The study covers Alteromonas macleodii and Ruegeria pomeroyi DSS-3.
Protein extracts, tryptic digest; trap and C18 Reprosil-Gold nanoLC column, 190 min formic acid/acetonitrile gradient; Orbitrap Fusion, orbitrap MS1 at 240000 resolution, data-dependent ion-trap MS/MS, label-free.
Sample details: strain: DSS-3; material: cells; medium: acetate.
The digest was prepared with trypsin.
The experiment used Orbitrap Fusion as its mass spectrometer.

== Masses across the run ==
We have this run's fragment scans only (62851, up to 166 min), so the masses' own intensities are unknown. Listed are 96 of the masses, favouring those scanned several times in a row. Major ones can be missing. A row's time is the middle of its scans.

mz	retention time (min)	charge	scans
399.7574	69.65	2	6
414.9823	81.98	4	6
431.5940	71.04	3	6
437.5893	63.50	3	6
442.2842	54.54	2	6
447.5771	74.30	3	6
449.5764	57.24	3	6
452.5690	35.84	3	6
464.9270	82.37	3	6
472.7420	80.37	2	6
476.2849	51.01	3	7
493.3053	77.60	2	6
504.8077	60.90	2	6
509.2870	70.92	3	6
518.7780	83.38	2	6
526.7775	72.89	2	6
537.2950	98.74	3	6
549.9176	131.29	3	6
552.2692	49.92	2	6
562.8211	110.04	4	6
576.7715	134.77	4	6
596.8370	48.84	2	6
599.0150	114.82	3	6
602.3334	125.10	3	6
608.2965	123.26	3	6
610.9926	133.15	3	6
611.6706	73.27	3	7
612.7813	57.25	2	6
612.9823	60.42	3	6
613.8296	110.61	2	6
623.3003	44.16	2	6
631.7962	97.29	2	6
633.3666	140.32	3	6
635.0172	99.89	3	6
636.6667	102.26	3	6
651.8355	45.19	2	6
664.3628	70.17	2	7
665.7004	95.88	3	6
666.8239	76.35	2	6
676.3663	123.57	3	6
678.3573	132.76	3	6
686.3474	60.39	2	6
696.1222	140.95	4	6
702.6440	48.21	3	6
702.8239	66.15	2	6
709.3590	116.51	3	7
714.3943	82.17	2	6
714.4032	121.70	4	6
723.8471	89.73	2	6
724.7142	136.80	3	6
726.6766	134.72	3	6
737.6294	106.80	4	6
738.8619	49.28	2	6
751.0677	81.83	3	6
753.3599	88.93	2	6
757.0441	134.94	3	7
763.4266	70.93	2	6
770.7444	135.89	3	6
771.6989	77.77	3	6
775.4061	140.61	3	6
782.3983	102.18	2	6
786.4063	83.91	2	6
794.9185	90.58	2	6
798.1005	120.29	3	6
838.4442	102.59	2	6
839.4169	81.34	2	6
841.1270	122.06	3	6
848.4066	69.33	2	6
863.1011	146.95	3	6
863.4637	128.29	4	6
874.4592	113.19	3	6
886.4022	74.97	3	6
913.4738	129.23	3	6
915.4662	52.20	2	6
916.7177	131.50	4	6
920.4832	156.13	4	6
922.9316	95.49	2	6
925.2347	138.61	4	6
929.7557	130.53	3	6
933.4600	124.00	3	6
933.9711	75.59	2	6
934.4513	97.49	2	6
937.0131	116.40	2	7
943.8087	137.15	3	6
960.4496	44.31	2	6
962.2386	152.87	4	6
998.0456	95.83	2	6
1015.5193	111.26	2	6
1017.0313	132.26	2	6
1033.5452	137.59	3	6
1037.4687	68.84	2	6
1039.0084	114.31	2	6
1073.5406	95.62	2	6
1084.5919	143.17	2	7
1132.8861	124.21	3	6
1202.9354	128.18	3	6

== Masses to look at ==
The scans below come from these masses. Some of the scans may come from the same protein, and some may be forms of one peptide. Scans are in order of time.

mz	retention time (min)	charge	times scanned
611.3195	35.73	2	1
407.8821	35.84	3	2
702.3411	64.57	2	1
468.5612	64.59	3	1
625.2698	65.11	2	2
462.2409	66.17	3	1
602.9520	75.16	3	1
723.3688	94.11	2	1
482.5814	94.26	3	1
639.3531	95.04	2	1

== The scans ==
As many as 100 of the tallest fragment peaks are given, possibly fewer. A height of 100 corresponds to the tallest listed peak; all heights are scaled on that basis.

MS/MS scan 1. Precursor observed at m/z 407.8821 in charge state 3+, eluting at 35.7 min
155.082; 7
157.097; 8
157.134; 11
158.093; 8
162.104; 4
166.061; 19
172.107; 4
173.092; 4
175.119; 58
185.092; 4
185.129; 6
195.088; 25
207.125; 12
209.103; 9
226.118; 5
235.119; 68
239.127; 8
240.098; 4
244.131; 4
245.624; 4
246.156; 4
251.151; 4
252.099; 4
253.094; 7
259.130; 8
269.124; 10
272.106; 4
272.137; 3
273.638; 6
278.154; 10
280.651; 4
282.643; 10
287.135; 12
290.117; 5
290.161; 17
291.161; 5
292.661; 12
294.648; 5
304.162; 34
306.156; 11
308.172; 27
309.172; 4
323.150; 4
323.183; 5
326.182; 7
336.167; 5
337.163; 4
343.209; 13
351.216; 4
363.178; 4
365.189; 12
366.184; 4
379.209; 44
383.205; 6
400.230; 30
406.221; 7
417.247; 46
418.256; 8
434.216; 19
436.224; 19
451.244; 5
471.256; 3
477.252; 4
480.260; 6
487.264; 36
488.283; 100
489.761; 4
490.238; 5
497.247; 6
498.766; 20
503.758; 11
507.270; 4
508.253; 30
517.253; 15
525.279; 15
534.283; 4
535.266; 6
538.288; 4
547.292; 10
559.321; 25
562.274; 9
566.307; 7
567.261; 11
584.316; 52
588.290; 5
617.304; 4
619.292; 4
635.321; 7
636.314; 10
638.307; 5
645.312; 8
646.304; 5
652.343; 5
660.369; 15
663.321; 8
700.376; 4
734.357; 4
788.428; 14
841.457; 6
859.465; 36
Sequence: GAPHAQTAAIER (99%)
Source protein: Heparinase II/III-like C-terminal domain-containing protein (SPO3375, Q5LN37)
Fragment matches: 158.093 (y1-NH3) | 175.119 (y1) | 226.118 (b3) | 244.131 (internal TAA) | 287.135 (y2-NH3) | 304.162 (y2) | 306.156 (internal APH) | 337.163 (internal HAQ) | 363.178 (b4) | 406.221 (a5) | 417.247 (y3) | 434.216 (b5) | 471.256 (y4-NH3) | 488.283 (y4) | 489.761 (y9-H2O 2+) | 498.766 (y9 2+) | 534.283 (a6) | 535.266 (internal PHAQT) | 538.288 (y10-H2O 2+) | 547.292 (y10 2+) | 559.321 (y5) | 562.274 (b6) | 645.312 (b7-H2O) | 660.369 (y6) | 663.321 (b7) | 734.357 (b8) | 788.428 (y7) | 841.457 (y8-H2O) | 859.465 (y8)

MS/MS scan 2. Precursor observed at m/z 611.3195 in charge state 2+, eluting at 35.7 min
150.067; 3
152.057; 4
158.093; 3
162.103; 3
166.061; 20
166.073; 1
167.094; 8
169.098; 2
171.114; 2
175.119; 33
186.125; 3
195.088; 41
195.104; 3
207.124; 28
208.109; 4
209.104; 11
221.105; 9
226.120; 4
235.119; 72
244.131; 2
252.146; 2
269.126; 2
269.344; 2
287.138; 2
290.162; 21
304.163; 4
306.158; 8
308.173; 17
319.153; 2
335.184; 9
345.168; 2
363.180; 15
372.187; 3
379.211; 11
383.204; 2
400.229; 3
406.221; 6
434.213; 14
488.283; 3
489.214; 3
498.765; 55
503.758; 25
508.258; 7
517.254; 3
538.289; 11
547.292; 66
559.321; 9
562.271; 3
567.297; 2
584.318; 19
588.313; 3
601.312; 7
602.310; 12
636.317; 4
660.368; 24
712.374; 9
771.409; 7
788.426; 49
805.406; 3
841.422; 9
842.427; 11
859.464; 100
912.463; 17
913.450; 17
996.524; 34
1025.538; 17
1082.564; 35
The same neutral mass as scan 1, at another charge and at about the same time. Recurring here: that scan's y2, y4, y5, y6, y7, y8, y9 2+ and y10 2+.
Sequence: GAPHAQTAAIER (99%)
Source protein: Heparinase II/III-like C-terminal domain-containing protein (SPO3375, Q5LN37)
Fragment matches: 158.093 (y1-NH3) | 169.098 (internal AP) | 175.119 (y1) | 207.124 (internal PH-CO) | 208.109 (b3-H2O) | 209.104 (internal HA) | 226.120 (b3) | 235.119 (internal PH) | 244.131 (internal TAA) | 287.138 (y2-NH3) | 304.163 (y2) | 306.158 (internal APH) | 335.184 (a4) | 345.168 (b4-H2O) | 363.180 (b4) | 372.187 (internal AQTA) | 406.221 (a5) | 434.213 (b5) | 488.283 (y4) | 498.765 (y9 2+) | 538.289 (y10-H2O 2+) | 547.292 (y10 2+) | 559.321 (y5) | 562.271 (b6) | 660.368 (y6) | 788.426 (y7) | 859.464 (y8) | 996.524 (y9)

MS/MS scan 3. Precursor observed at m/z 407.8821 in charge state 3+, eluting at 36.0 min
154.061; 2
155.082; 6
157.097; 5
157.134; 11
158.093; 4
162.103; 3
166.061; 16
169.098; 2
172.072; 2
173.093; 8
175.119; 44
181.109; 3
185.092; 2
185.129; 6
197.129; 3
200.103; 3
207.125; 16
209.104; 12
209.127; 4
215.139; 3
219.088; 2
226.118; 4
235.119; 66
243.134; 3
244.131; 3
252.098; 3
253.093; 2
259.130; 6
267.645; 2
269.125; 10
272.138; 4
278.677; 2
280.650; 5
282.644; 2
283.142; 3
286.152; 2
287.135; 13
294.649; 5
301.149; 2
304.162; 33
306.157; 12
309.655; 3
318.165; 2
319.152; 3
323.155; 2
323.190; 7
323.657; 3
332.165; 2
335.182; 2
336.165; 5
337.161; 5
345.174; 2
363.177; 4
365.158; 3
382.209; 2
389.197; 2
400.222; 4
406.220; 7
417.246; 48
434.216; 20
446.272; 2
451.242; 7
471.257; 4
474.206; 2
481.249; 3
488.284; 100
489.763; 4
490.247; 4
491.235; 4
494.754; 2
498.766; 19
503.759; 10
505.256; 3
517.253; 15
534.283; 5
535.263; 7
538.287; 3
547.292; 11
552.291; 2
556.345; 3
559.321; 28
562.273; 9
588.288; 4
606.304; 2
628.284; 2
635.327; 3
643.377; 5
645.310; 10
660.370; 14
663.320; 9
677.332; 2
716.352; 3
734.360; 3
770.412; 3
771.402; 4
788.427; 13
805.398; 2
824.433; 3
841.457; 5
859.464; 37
The same precursor as scan 1 and at about the same time. Recurring here: scan 1's y3, y4, y5, y6, y7, y8, y9 2+ and y10 2+.
Sequence: GAPHAQTAAIER (99%)
Source protein: Heparinase II/III-like C-terminal domain-containing protein (SPO3375, Q5LN37)
Fragment matches: 155.082 (internal TA-H2O) | 157.134 (internal AI-CO) | 158.093 (y1-NH3) | 169.098 (internal AP) | 173.093 (internal TA) | 175.119 (y1) | 181.109 (internal HA-CO) | 185.129 (internal AI) | 200.103 (internal AQ) | 207.125 (internal PH-CO) | 209.104 (internal HA) | 209.127 (y3 2+) | 215.139 (internal IE-CO) | 226.118 (b3) | 235.119 (internal PH) | 243.134 (internal IE) | 244.131 (internal TAA) | 283.142 (internal AQT-H2O) | 286.152 (y2-H2O) | 287.135 (y2-NH3) | 301.149 (internal AQT) | 304.162 (y2) | 306.157 (internal APH) | 332.165 (b7 2+) | 335.182 (a4) | 337.161 (internal HAQ) | 363.177 (b4) | 400.222 (y3-NH3) | 406.220 (a5) | 417.246 (y3) | 434.216 (b5) | 471.257 (y4-NH3) | 488.284 (y4) | 489.763 (y9-H2O 2+) | 498.766 (y9 2+) | 534.283 (a6) | 535.263 (internal PHAQT) | 538.287 (y10-H2O 2+) | 547.292 (y10 2+) | 559.321 (y5) | 562.273 (b6) | 606.304 (internal PHAQTA) | 635.327 (a7) | 645.310 (b7-H2O) | 660.370 (y6) | 663.320 (b7) | 716.352 (b8-H2O) | 734.360 (b8) | 770.412 (y7-H2O) | 771.402 (y7-NH3) | 788.427 (y7) | 805.398 (b9) | 841.457 (y8-H2O) | 859.464 (y8)

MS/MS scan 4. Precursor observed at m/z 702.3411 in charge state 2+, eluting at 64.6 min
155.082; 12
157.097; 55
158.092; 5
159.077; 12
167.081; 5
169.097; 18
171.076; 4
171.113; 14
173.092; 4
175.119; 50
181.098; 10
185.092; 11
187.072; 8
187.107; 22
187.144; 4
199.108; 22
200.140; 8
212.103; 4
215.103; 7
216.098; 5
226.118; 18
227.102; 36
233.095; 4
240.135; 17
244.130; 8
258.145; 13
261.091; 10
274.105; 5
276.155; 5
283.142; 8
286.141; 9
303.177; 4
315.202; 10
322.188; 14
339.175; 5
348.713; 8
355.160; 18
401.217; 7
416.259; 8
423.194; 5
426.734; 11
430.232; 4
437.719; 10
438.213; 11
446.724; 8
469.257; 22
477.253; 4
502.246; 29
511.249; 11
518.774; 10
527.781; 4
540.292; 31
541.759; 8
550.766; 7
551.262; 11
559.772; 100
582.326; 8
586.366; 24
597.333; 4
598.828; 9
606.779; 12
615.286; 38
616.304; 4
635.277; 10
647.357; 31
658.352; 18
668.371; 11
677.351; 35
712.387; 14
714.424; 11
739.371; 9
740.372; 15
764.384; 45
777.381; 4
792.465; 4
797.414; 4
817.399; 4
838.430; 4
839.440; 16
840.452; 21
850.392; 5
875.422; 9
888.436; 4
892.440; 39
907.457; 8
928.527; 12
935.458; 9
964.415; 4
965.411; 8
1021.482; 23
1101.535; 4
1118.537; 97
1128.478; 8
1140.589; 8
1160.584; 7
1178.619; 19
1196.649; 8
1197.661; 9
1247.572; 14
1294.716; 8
Sequence: GVEPEQSHAFFR (99%)
Source protein: Heparinase II/III-like C-terminal domain-containing protein (SPO3375, Q5LN37)
Fragment matches: 157.097 (b2) | 158.092 (y1-NH3) | 175.119 (y1) | 199.108 (internal EP-CO) | 216.098 (internal QS) | 227.102 (internal EP) | 258.145 (a3) | 286.141 (b3) | 322.188 (y2) | 355.160 (internal PEQ) | 437.719 (y7-H2O 2+) | 438.213 (y7-NH3 2+) | 446.724 (y7 2+) | 469.257 (y3) | 502.246 (y8-H2O 2+) | 511.249 (y8 2+) | 540.292 (y4) | 550.766 (y9-H2O 2+) | 551.262 (y9-NH3 2+) | 559.772 (y9 2+) | 606.779 (b11-NH3 2+) | 615.286 (b11 2+) | 677.351 (y5) | 764.384 (y6) | 875.422 (y7-NH3) | 892.440 (y7) | 1021.482 (y8) | 1118.537 (y9) | 1247.572 (y10)
Looks chimeric with: SAAKPAAATTTTAAVSAPGAGSATPTPPSATKPLPEEK [z=5] - 159.077 (b2) | 276.155 (y2) | 597.333 (b7) | 668.371 (b8) | 712.387 (y6) | 1196.649 (y11)

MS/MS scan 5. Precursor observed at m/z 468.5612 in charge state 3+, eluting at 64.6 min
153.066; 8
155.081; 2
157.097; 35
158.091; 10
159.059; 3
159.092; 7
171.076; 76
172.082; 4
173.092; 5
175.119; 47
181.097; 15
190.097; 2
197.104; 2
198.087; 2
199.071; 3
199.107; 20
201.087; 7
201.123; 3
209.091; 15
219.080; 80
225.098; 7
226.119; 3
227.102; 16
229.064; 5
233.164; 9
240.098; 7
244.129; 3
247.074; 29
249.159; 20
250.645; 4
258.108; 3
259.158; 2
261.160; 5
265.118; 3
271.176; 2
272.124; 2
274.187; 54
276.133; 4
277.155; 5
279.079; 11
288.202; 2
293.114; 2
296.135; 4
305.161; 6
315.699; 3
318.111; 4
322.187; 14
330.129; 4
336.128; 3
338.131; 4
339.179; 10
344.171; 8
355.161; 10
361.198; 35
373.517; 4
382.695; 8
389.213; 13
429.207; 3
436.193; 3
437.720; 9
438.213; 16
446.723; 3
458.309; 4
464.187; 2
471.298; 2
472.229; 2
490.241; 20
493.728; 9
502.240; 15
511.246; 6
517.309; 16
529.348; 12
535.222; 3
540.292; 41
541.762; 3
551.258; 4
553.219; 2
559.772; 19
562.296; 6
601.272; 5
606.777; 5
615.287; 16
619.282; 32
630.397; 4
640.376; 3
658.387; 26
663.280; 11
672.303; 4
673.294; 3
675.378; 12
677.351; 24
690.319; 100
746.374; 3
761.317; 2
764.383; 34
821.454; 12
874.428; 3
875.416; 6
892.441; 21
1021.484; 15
The same neutral mass as scan 4, in a different charge state and at about the same time. Shared peaks include scan 4's y4, y5, y6, y7, y7 2+, y8, y8 2+ and y9 2+.
Sequence: GVEPEQSHAFFR (99%)
Source protein: Heparinase II/III-like C-terminal domain-containing protein (SPO3375, Q5LN37)
Fragment matches: 157.097 (b2) | 158.091 (y1-NH3) | 175.119 (y1) | 296.135 (internal SHA) | 305.161 (y2-NH3) | 322.187 (y2) | 339.179 (y5 2+) | 355.161 (internal PEQ) | 373.517 (y9 3+) | 382.695 (y6 2+) | 437.720 (y7-H2O 2+) | 438.213 (y7-NH3 2+) | 446.723 (y7 2+) | 502.240 (y8-H2O 2+) | 511.246 (y8 2+) | 540.292 (y4) | 551.258 (y9-NH3 2+) | 559.772 (y9 2+) | 615.287 (b11 2+) | 677.351 (y5) | 746.374 (y6-H2O) | 764.383 (y6) | 874.428 (y7-H2O) | 875.416 (y7-NH3) | 892.441 (y7) | 1021.484 (y8)
Looks chimeric with: DMAEEWR [z=2] - 247.074 (b2) | 318.111 (b3) | 361.198 (y2) | 490.241 (y3) | 619.282 (y4) | 690.319 (y5)

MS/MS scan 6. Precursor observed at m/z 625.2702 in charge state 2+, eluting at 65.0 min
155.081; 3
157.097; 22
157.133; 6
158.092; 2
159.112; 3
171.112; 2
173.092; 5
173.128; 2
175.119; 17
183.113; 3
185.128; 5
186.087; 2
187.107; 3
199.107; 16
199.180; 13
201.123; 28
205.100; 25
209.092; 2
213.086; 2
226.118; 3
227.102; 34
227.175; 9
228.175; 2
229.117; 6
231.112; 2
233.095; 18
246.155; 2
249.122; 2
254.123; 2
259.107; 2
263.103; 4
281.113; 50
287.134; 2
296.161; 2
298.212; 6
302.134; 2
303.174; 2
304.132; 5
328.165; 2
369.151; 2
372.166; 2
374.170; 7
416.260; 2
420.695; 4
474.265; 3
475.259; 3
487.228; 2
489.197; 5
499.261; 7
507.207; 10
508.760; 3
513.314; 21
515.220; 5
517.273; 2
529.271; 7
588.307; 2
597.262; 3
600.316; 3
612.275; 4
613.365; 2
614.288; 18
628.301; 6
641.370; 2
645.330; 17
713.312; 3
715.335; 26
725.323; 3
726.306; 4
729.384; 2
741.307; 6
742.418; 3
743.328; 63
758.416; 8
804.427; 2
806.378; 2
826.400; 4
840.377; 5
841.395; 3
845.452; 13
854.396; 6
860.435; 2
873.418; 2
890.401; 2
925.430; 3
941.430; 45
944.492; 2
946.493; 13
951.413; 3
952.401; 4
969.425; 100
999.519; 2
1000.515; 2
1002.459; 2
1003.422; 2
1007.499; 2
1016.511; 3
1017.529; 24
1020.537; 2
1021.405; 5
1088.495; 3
Sequence: DLNRDEPEFD (99%)
Source protein: Heparinase II/III-like C-terminal domain-containing protein (SPO3375, Q5LN37)
Fragment matches: 201.123 (a2) | 229.117 (b2) | 263.103 (y2-H2O) | 281.113 (y2) | 372.166 (b6 2+) | 374.170 (internal PEF) | 420.695 (b7 2+) | 489.197 (y4-H2O) | 499.261 (b4) | 507.207 (y4) | 515.220 (internal NRDE) | 597.262 (b5-NH3) | 614.288 (b5) | 715.335 (a6) | 725.323 (b6-H2O) | 726.306 (b6-NH3) | 743.328 (b6) | 840.377 (b7) | 941.430 (a8) | 951.413 (b8-H2O) | 952.401 (b8-NH3) | 969.425 (b8)

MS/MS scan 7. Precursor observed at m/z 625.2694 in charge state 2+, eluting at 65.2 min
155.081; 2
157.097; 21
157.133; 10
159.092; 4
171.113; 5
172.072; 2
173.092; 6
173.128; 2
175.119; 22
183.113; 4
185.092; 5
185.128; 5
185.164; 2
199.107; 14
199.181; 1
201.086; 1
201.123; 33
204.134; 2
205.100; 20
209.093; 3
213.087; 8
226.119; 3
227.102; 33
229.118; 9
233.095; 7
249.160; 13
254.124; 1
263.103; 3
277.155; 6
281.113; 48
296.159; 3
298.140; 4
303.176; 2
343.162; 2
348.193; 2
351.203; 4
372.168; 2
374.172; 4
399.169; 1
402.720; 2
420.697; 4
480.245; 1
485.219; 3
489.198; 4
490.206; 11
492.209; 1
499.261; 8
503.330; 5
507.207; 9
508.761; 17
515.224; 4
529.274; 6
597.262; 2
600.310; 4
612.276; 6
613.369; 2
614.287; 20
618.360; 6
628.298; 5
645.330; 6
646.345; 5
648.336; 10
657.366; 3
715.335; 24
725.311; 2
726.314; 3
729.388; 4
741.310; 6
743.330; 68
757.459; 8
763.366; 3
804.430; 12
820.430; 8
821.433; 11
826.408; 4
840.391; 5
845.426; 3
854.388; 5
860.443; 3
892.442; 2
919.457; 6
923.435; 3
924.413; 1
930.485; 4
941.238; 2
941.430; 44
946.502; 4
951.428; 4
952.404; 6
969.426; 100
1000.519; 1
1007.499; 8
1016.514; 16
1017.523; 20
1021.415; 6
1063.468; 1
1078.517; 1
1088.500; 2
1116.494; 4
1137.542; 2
The same precursor as scan 6 and at about the same time. Shared peaks include that scan's b5, b6, b6 2+, b7, b7 2+, b8, y2 and y4.
Sequence: DLNRDEPEFD (99%)
Source protein: Heparinase II/III-like C-terminal domain-containing protein (SPO3375, Q5LN37)
Fragment matches: 201.123 (a2) | 229.118 (b2) | 263.103 (y2-H2O) | 281.113 (y2) | 343.162 (b3) | 372.168 (b6 2+) | 374.172 (internal PEF) | 420.697 (b7 2+) | 485.219 (b8 2+) | 489.198 (y4-H2O) | 499.261 (b4) | 507.207 (y4) | 515.224 (internal NRDE) | 597.262 (b5-NH3) | 614.287 (b5) | 715.335 (a6) | 743.330 (b6) | 840.391 (b7) | 941.430 (a8) | 952.404 (b8-NH3) | 969.426 (b8) | 1021.415 (y8) | 1088.500 (a9) | 1116.494 (b9)

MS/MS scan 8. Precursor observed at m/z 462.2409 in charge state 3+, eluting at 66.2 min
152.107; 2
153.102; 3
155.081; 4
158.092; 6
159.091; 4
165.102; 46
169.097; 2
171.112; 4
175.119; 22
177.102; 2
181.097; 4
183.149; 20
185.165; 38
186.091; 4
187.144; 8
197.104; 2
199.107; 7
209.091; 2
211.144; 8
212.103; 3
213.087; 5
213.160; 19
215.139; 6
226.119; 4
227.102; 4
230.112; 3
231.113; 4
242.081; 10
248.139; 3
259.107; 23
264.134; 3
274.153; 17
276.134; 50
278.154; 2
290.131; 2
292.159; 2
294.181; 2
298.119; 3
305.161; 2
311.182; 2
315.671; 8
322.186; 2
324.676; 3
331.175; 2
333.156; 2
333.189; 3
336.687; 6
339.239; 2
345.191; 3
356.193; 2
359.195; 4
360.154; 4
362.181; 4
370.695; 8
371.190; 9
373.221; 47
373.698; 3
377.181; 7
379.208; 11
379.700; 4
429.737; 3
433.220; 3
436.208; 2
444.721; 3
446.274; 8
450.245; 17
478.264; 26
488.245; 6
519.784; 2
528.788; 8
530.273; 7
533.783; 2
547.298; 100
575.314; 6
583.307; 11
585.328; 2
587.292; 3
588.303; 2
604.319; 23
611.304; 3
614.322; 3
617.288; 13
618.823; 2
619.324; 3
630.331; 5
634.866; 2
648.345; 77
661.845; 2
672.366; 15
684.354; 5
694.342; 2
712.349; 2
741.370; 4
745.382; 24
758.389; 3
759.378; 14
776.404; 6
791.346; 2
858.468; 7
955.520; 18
Sequence: GRGPGWTPELTGR as its M+1 isotope (75%)
Source protein: Heparinase II/III-like C-terminal domain-containing protein (SPO3375, Q5LN37), if the peptide is right
Fragment matches: 158.092 (y1-NH3) | 159.091 (imm(W)) | 175.119 (y1) | 197.104 (b2-NH3) | 333.189 (y3) | 336.687 (y6 2+) | 446.274 (y4) | 575.314 (y5) | 583.307 (a6) | 611.304 (b6) | 672.366 (y6) | 684.354 (a7) | 694.342 (b7-H2O) | 712.349 (b7)

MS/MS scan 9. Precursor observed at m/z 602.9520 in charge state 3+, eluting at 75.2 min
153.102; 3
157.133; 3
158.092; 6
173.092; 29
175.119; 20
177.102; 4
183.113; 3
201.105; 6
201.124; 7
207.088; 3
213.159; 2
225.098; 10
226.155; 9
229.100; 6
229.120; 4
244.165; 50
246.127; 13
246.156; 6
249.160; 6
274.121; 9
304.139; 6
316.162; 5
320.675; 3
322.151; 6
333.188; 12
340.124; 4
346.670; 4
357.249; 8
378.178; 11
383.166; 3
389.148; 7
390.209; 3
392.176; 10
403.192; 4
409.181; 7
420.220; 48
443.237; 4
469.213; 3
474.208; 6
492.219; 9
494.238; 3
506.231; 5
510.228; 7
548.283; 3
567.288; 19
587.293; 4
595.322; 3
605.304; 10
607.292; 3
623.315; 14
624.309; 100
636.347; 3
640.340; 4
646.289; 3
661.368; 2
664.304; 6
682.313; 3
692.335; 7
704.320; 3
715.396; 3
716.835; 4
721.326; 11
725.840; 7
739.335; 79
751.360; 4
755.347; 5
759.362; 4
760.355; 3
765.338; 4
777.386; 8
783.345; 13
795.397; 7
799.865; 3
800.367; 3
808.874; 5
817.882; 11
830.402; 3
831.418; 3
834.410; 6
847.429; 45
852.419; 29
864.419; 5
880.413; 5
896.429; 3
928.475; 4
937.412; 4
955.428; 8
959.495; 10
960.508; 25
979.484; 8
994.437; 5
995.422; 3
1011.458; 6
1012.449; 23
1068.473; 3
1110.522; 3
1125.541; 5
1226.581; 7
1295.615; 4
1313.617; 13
Sequence: ATPSHSTLC[Carbamidomethyl]LDGFSSAR (99%)
Source protein: Heparinase II/III-like C-terminal domain-containing protein (SPO3375, Q5LN37)
Fragment matches: 158.092 (y1-NH3) | 173.092 (b2) | 175.119 (y1) | 201.124 (internal LD-CO) | 207.088 (internal SH-H2O) | 225.098 (internal SH) | 229.120 (internal LD) | 246.127 (internal LC[Carbamidomethyl]-CO) | 246.156 (y2) | 274.121 (internal LC[Carbamidomethyl]) | 304.139 (internal PSH-H2O) | 316.162 (y3-NH3) | 322.151 (internal PSH) | 333.188 (y3) | 389.148 (internal C[Carbamidomethyl]LD) | 403.192 (y4-NH3) | 409.181 (internal PSHS) | 420.220 (y4) | 469.213 (b9-H2O 2+) | 494.238 (b5) | 510.228 (internal PSHST) | 567.288 (y5) | 623.315 (internal PSHSTL) | 624.309 (y6) | 664.304 (b7-H2O) | 682.313 (b7) | 716.835 (y13-H2O 2+) | 721.326 (y7-H2O) | 725.840 (y13 2+) | 739.335 (y7) | 760.355 (y14-H2O 2+) | 777.386 (b8-H2O) | 795.397 (b8) | 808.874 (y15-H2O 2+) | 817.882 (y15 2+) | 834.410 (y8-H2O) | 852.419 (y8) | 937.412 (b9-H2O) | 955.428 (b9) | 994.437 (y9-H2O) | 995.422 (y9-NH3) | 1012.449 (y9) | 1125.541 (y10) | 1226.581 (y11) | 1295.615 (y12-H2O) | 1313.617 (y12)

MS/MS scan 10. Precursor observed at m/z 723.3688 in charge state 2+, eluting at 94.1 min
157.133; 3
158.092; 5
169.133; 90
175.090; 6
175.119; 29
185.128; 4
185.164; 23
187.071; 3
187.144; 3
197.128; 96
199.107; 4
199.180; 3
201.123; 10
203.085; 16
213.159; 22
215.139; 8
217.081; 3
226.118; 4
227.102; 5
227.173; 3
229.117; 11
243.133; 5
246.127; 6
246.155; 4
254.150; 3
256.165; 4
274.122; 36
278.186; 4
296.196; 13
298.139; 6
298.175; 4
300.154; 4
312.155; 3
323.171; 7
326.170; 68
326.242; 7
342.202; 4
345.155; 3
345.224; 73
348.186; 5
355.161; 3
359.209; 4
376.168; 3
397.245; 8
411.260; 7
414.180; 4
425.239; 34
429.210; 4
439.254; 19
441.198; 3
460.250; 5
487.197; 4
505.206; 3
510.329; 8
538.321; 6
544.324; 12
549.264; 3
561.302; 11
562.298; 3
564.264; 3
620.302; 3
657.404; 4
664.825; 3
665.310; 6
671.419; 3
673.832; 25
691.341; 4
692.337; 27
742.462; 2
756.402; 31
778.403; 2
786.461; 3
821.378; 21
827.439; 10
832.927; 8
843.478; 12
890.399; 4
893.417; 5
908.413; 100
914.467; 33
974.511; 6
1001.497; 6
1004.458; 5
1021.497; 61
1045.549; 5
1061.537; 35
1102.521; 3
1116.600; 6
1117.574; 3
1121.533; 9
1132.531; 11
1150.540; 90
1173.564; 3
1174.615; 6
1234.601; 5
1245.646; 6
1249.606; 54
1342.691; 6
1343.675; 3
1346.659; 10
Sequence: VPVEISEMTDGIR (99%)
Source protein: Heparinase II/III-like C-terminal domain-containing protein (SPO3375, Q5LN37)
Fragment matches: 158.092 (y1-NH3) | 169.133 (a2) | 175.119 (y1) | 197.128 (b2) | 201.123 (internal IS) | 215.139 (internal EI-CO) | 217.081 (internal SE) | 229.117 (internal VE) | 243.133 (internal EI) | 278.186 (b3-H2O) | 296.196 (b3) | 326.170 (internal PVE) | 342.202 (internal VEI) | 345.224 (y3) | 397.245 (a4) | 425.239 (b4) | 439.254 (internal PVEI) | 460.250 (y4) | 510.329 (a5) | 538.321 (b5) | 561.302 (y5) | 664.825 (y12-H2O 2+) | 673.832 (y12 2+) | 692.337 (y6) | 821.378 (y7) | 890.399 (y8-H2O) | 908.413 (y8) | 1021.497 (y9) | 1132.531 (y10-H2O) | 1150.540 (y10) | 1249.606 (y11) | 1346.659 (y12)

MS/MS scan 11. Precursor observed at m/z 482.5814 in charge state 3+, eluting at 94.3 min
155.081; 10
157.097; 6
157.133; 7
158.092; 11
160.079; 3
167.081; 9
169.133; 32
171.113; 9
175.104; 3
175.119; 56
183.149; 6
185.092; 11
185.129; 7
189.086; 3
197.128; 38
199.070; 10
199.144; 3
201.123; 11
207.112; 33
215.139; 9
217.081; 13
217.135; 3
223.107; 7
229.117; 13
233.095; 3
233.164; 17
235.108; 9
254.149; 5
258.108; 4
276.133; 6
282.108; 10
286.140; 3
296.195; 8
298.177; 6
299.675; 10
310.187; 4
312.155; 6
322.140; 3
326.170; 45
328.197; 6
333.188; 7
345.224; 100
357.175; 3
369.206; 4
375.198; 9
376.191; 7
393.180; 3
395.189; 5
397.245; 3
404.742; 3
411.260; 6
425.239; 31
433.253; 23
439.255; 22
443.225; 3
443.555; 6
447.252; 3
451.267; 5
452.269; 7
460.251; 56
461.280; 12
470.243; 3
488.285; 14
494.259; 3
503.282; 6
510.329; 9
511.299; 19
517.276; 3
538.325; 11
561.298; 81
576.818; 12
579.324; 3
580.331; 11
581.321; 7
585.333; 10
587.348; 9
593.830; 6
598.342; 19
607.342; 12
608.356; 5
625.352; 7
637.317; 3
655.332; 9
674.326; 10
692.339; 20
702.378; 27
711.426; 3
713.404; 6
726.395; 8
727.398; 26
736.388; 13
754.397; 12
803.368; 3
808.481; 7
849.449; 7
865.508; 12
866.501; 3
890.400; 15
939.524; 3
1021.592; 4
The same neutral mass as scan 10, at another charge and at about the same time. Recurring here: scan 10's b3, b4, b5, y1, y3, y4, y5 and y6.
Sequence: VPVEISEMTDGIR (98%)
Source protein: Heparinase II/III-like C-terminal domain-containing protein (SPO3375, Q5LN37)
Fragment matches: 158.092 (y1-NH3) | 169.133 (a2) | 171.113 (internal GI) | 175.119 (y1) | 189.086 (internal SE-CO) | 197.128 (b2) | 199.070 (internal SE-H2O) | 201.123 (internal IS) | 217.081 (internal SE) | 229.117 (internal VE) | 233.095 (internal MT) | 286.140 (internal DGI) | 296.195 (b3) | 326.170 (internal PVE) | 328.197 (y3-NH3) | 345.224 (y3) | 397.245 (a4) | 425.239 (b4) | 439.255 (internal PVEI) | 443.225 (y4-NH3) | 460.251 (y4) | 510.329 (a5) | 538.325 (b5) | 561.298 (y5) | 607.342 (b6-H2O) | 625.352 (b6) | 655.332 (internal PVEISE) | 674.326 (y6-H2O) | 692.339 (y6) | 736.388 (b7-H2O) | 754.397 (b7) | 803.368 (y7-H2O) | 890.400 (y8-H2O)

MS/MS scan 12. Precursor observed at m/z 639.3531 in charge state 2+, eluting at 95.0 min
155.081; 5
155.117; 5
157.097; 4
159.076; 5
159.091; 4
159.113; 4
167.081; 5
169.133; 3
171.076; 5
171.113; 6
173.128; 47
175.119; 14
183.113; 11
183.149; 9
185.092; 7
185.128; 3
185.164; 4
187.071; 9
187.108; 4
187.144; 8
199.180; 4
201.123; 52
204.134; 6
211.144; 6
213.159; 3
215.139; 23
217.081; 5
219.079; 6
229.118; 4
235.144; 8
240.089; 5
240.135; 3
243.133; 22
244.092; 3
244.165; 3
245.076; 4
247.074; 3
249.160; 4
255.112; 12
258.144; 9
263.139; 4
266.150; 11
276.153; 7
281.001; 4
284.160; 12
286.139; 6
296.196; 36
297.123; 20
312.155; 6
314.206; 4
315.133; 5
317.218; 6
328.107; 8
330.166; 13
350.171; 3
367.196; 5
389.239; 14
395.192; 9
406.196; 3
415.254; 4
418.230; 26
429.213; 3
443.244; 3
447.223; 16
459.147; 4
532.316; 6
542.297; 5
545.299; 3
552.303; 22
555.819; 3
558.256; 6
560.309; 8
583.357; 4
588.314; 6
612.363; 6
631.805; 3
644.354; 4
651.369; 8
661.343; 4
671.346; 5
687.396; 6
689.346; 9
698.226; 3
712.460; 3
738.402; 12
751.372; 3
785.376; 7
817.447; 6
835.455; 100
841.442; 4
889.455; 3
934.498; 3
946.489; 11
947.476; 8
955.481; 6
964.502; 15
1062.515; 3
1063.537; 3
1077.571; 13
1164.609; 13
Sequence: LSLEPSVYLEK (99%)
Source protein: Heparinase II/III-like C-terminal domain-containing protein (SPO3375, Q5LN37)
Fragment matches: 157.097 (internal PS-CO) | 159.113 (internal SV-CO) | 167.081 (internal PS-H2O) | 173.128 (a2) | 183.113 (b2-H2O) | 185.092 (internal PS) | 187.108 (internal SV) | 201.123 (b2) | 215.139 (internal LE-CO) | 235.144 (internal VY-CO) | 243.133 (internal LE) | 258.144 (y2-H2O) | 263.139 (internal VY) | 266.150 (internal PSV-H2O) | 276.153 (y2) | 284.160 (internal PSV) | 296.196 (b3-H2O) | 312.155 (internal SLE-H2O) | 314.206 (b3) | 330.166 (internal SLE) | 350.171 (internal SVY) | 389.239 (y3) | 406.196 (internal YLE) | 415.254 (a4) | 418.230 (y7 2+) | 443.244 (b4) | 447.223 (internal PSVY) | 552.303 (y4) | 560.309 (internal PSVYL) | 651.369 (y5) | 689.346 (internal PSVYLE) | 738.402 (y6) | 817.447 (y7-H2O) | 835.455 (y7) | 889.455 (b8) | 946.489 (y8-H2O) | 947.476 (y8-NH3) | 964.502 (y8) | 1077.571 (y9) | 1164.609 (y10)

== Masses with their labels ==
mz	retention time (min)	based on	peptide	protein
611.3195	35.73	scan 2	GAPHAQTAAIER	Heparinase II/III-like C-terminal domain-containing protein (Q5LN37)
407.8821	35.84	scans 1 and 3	GAPHAQTAAIER	Heparinase II/III-like C-terminal domain-containing protein (Q5LN37)
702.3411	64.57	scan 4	GVEPEQSHAFFR	Heparinase II/III-like C-terminal domain-containing protein (Q5LN37)
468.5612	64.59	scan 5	GVEPEQSHAFFR	Heparinase II/III-like C-terminal domain-containing protein (Q5LN37)
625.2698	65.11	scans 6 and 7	DLNRDEPEFD	Heparinase II/III-like C-terminal domain-containing protein (Q5LN37)
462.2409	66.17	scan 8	GRGPGWTPELTGR as its M+1 isotope (uncertain)	Heparinase II/III-like C-terminal domain-containing protein (Q5LN37), if the peptide is right
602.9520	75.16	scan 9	ATPSHSTLC[Carbamidomethyl]LDGFSSAR	Heparinase II/III-like C-terminal domain-containing protein (Q5LN37)
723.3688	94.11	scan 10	VPVEISEMTDGIR	Heparinase II/III-like C-terminal domain-containing protein (Q5LN37)
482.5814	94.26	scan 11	VPVEISEMTDGIR	Heparinase II/III-like C-terminal domain-containing protein (Q5LN37)
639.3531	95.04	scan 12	LSLEPSVYLEK	Heparinase II/III-like C-terminal domain-containing protein (Q5LN37)

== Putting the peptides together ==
- Scans 1, 2, 3, 4, 5, 6, 7, 9, 10, 11 and 12: 6 peptides of Heparinase II/III-like C-terminal domain-containing protein (SPO3375, Q5LN37). These scans cover residues 139-150, 242-253, 365-381, 401-413, 514-524 and 564-573 of its 573 residues. Scan 8 may belong here too.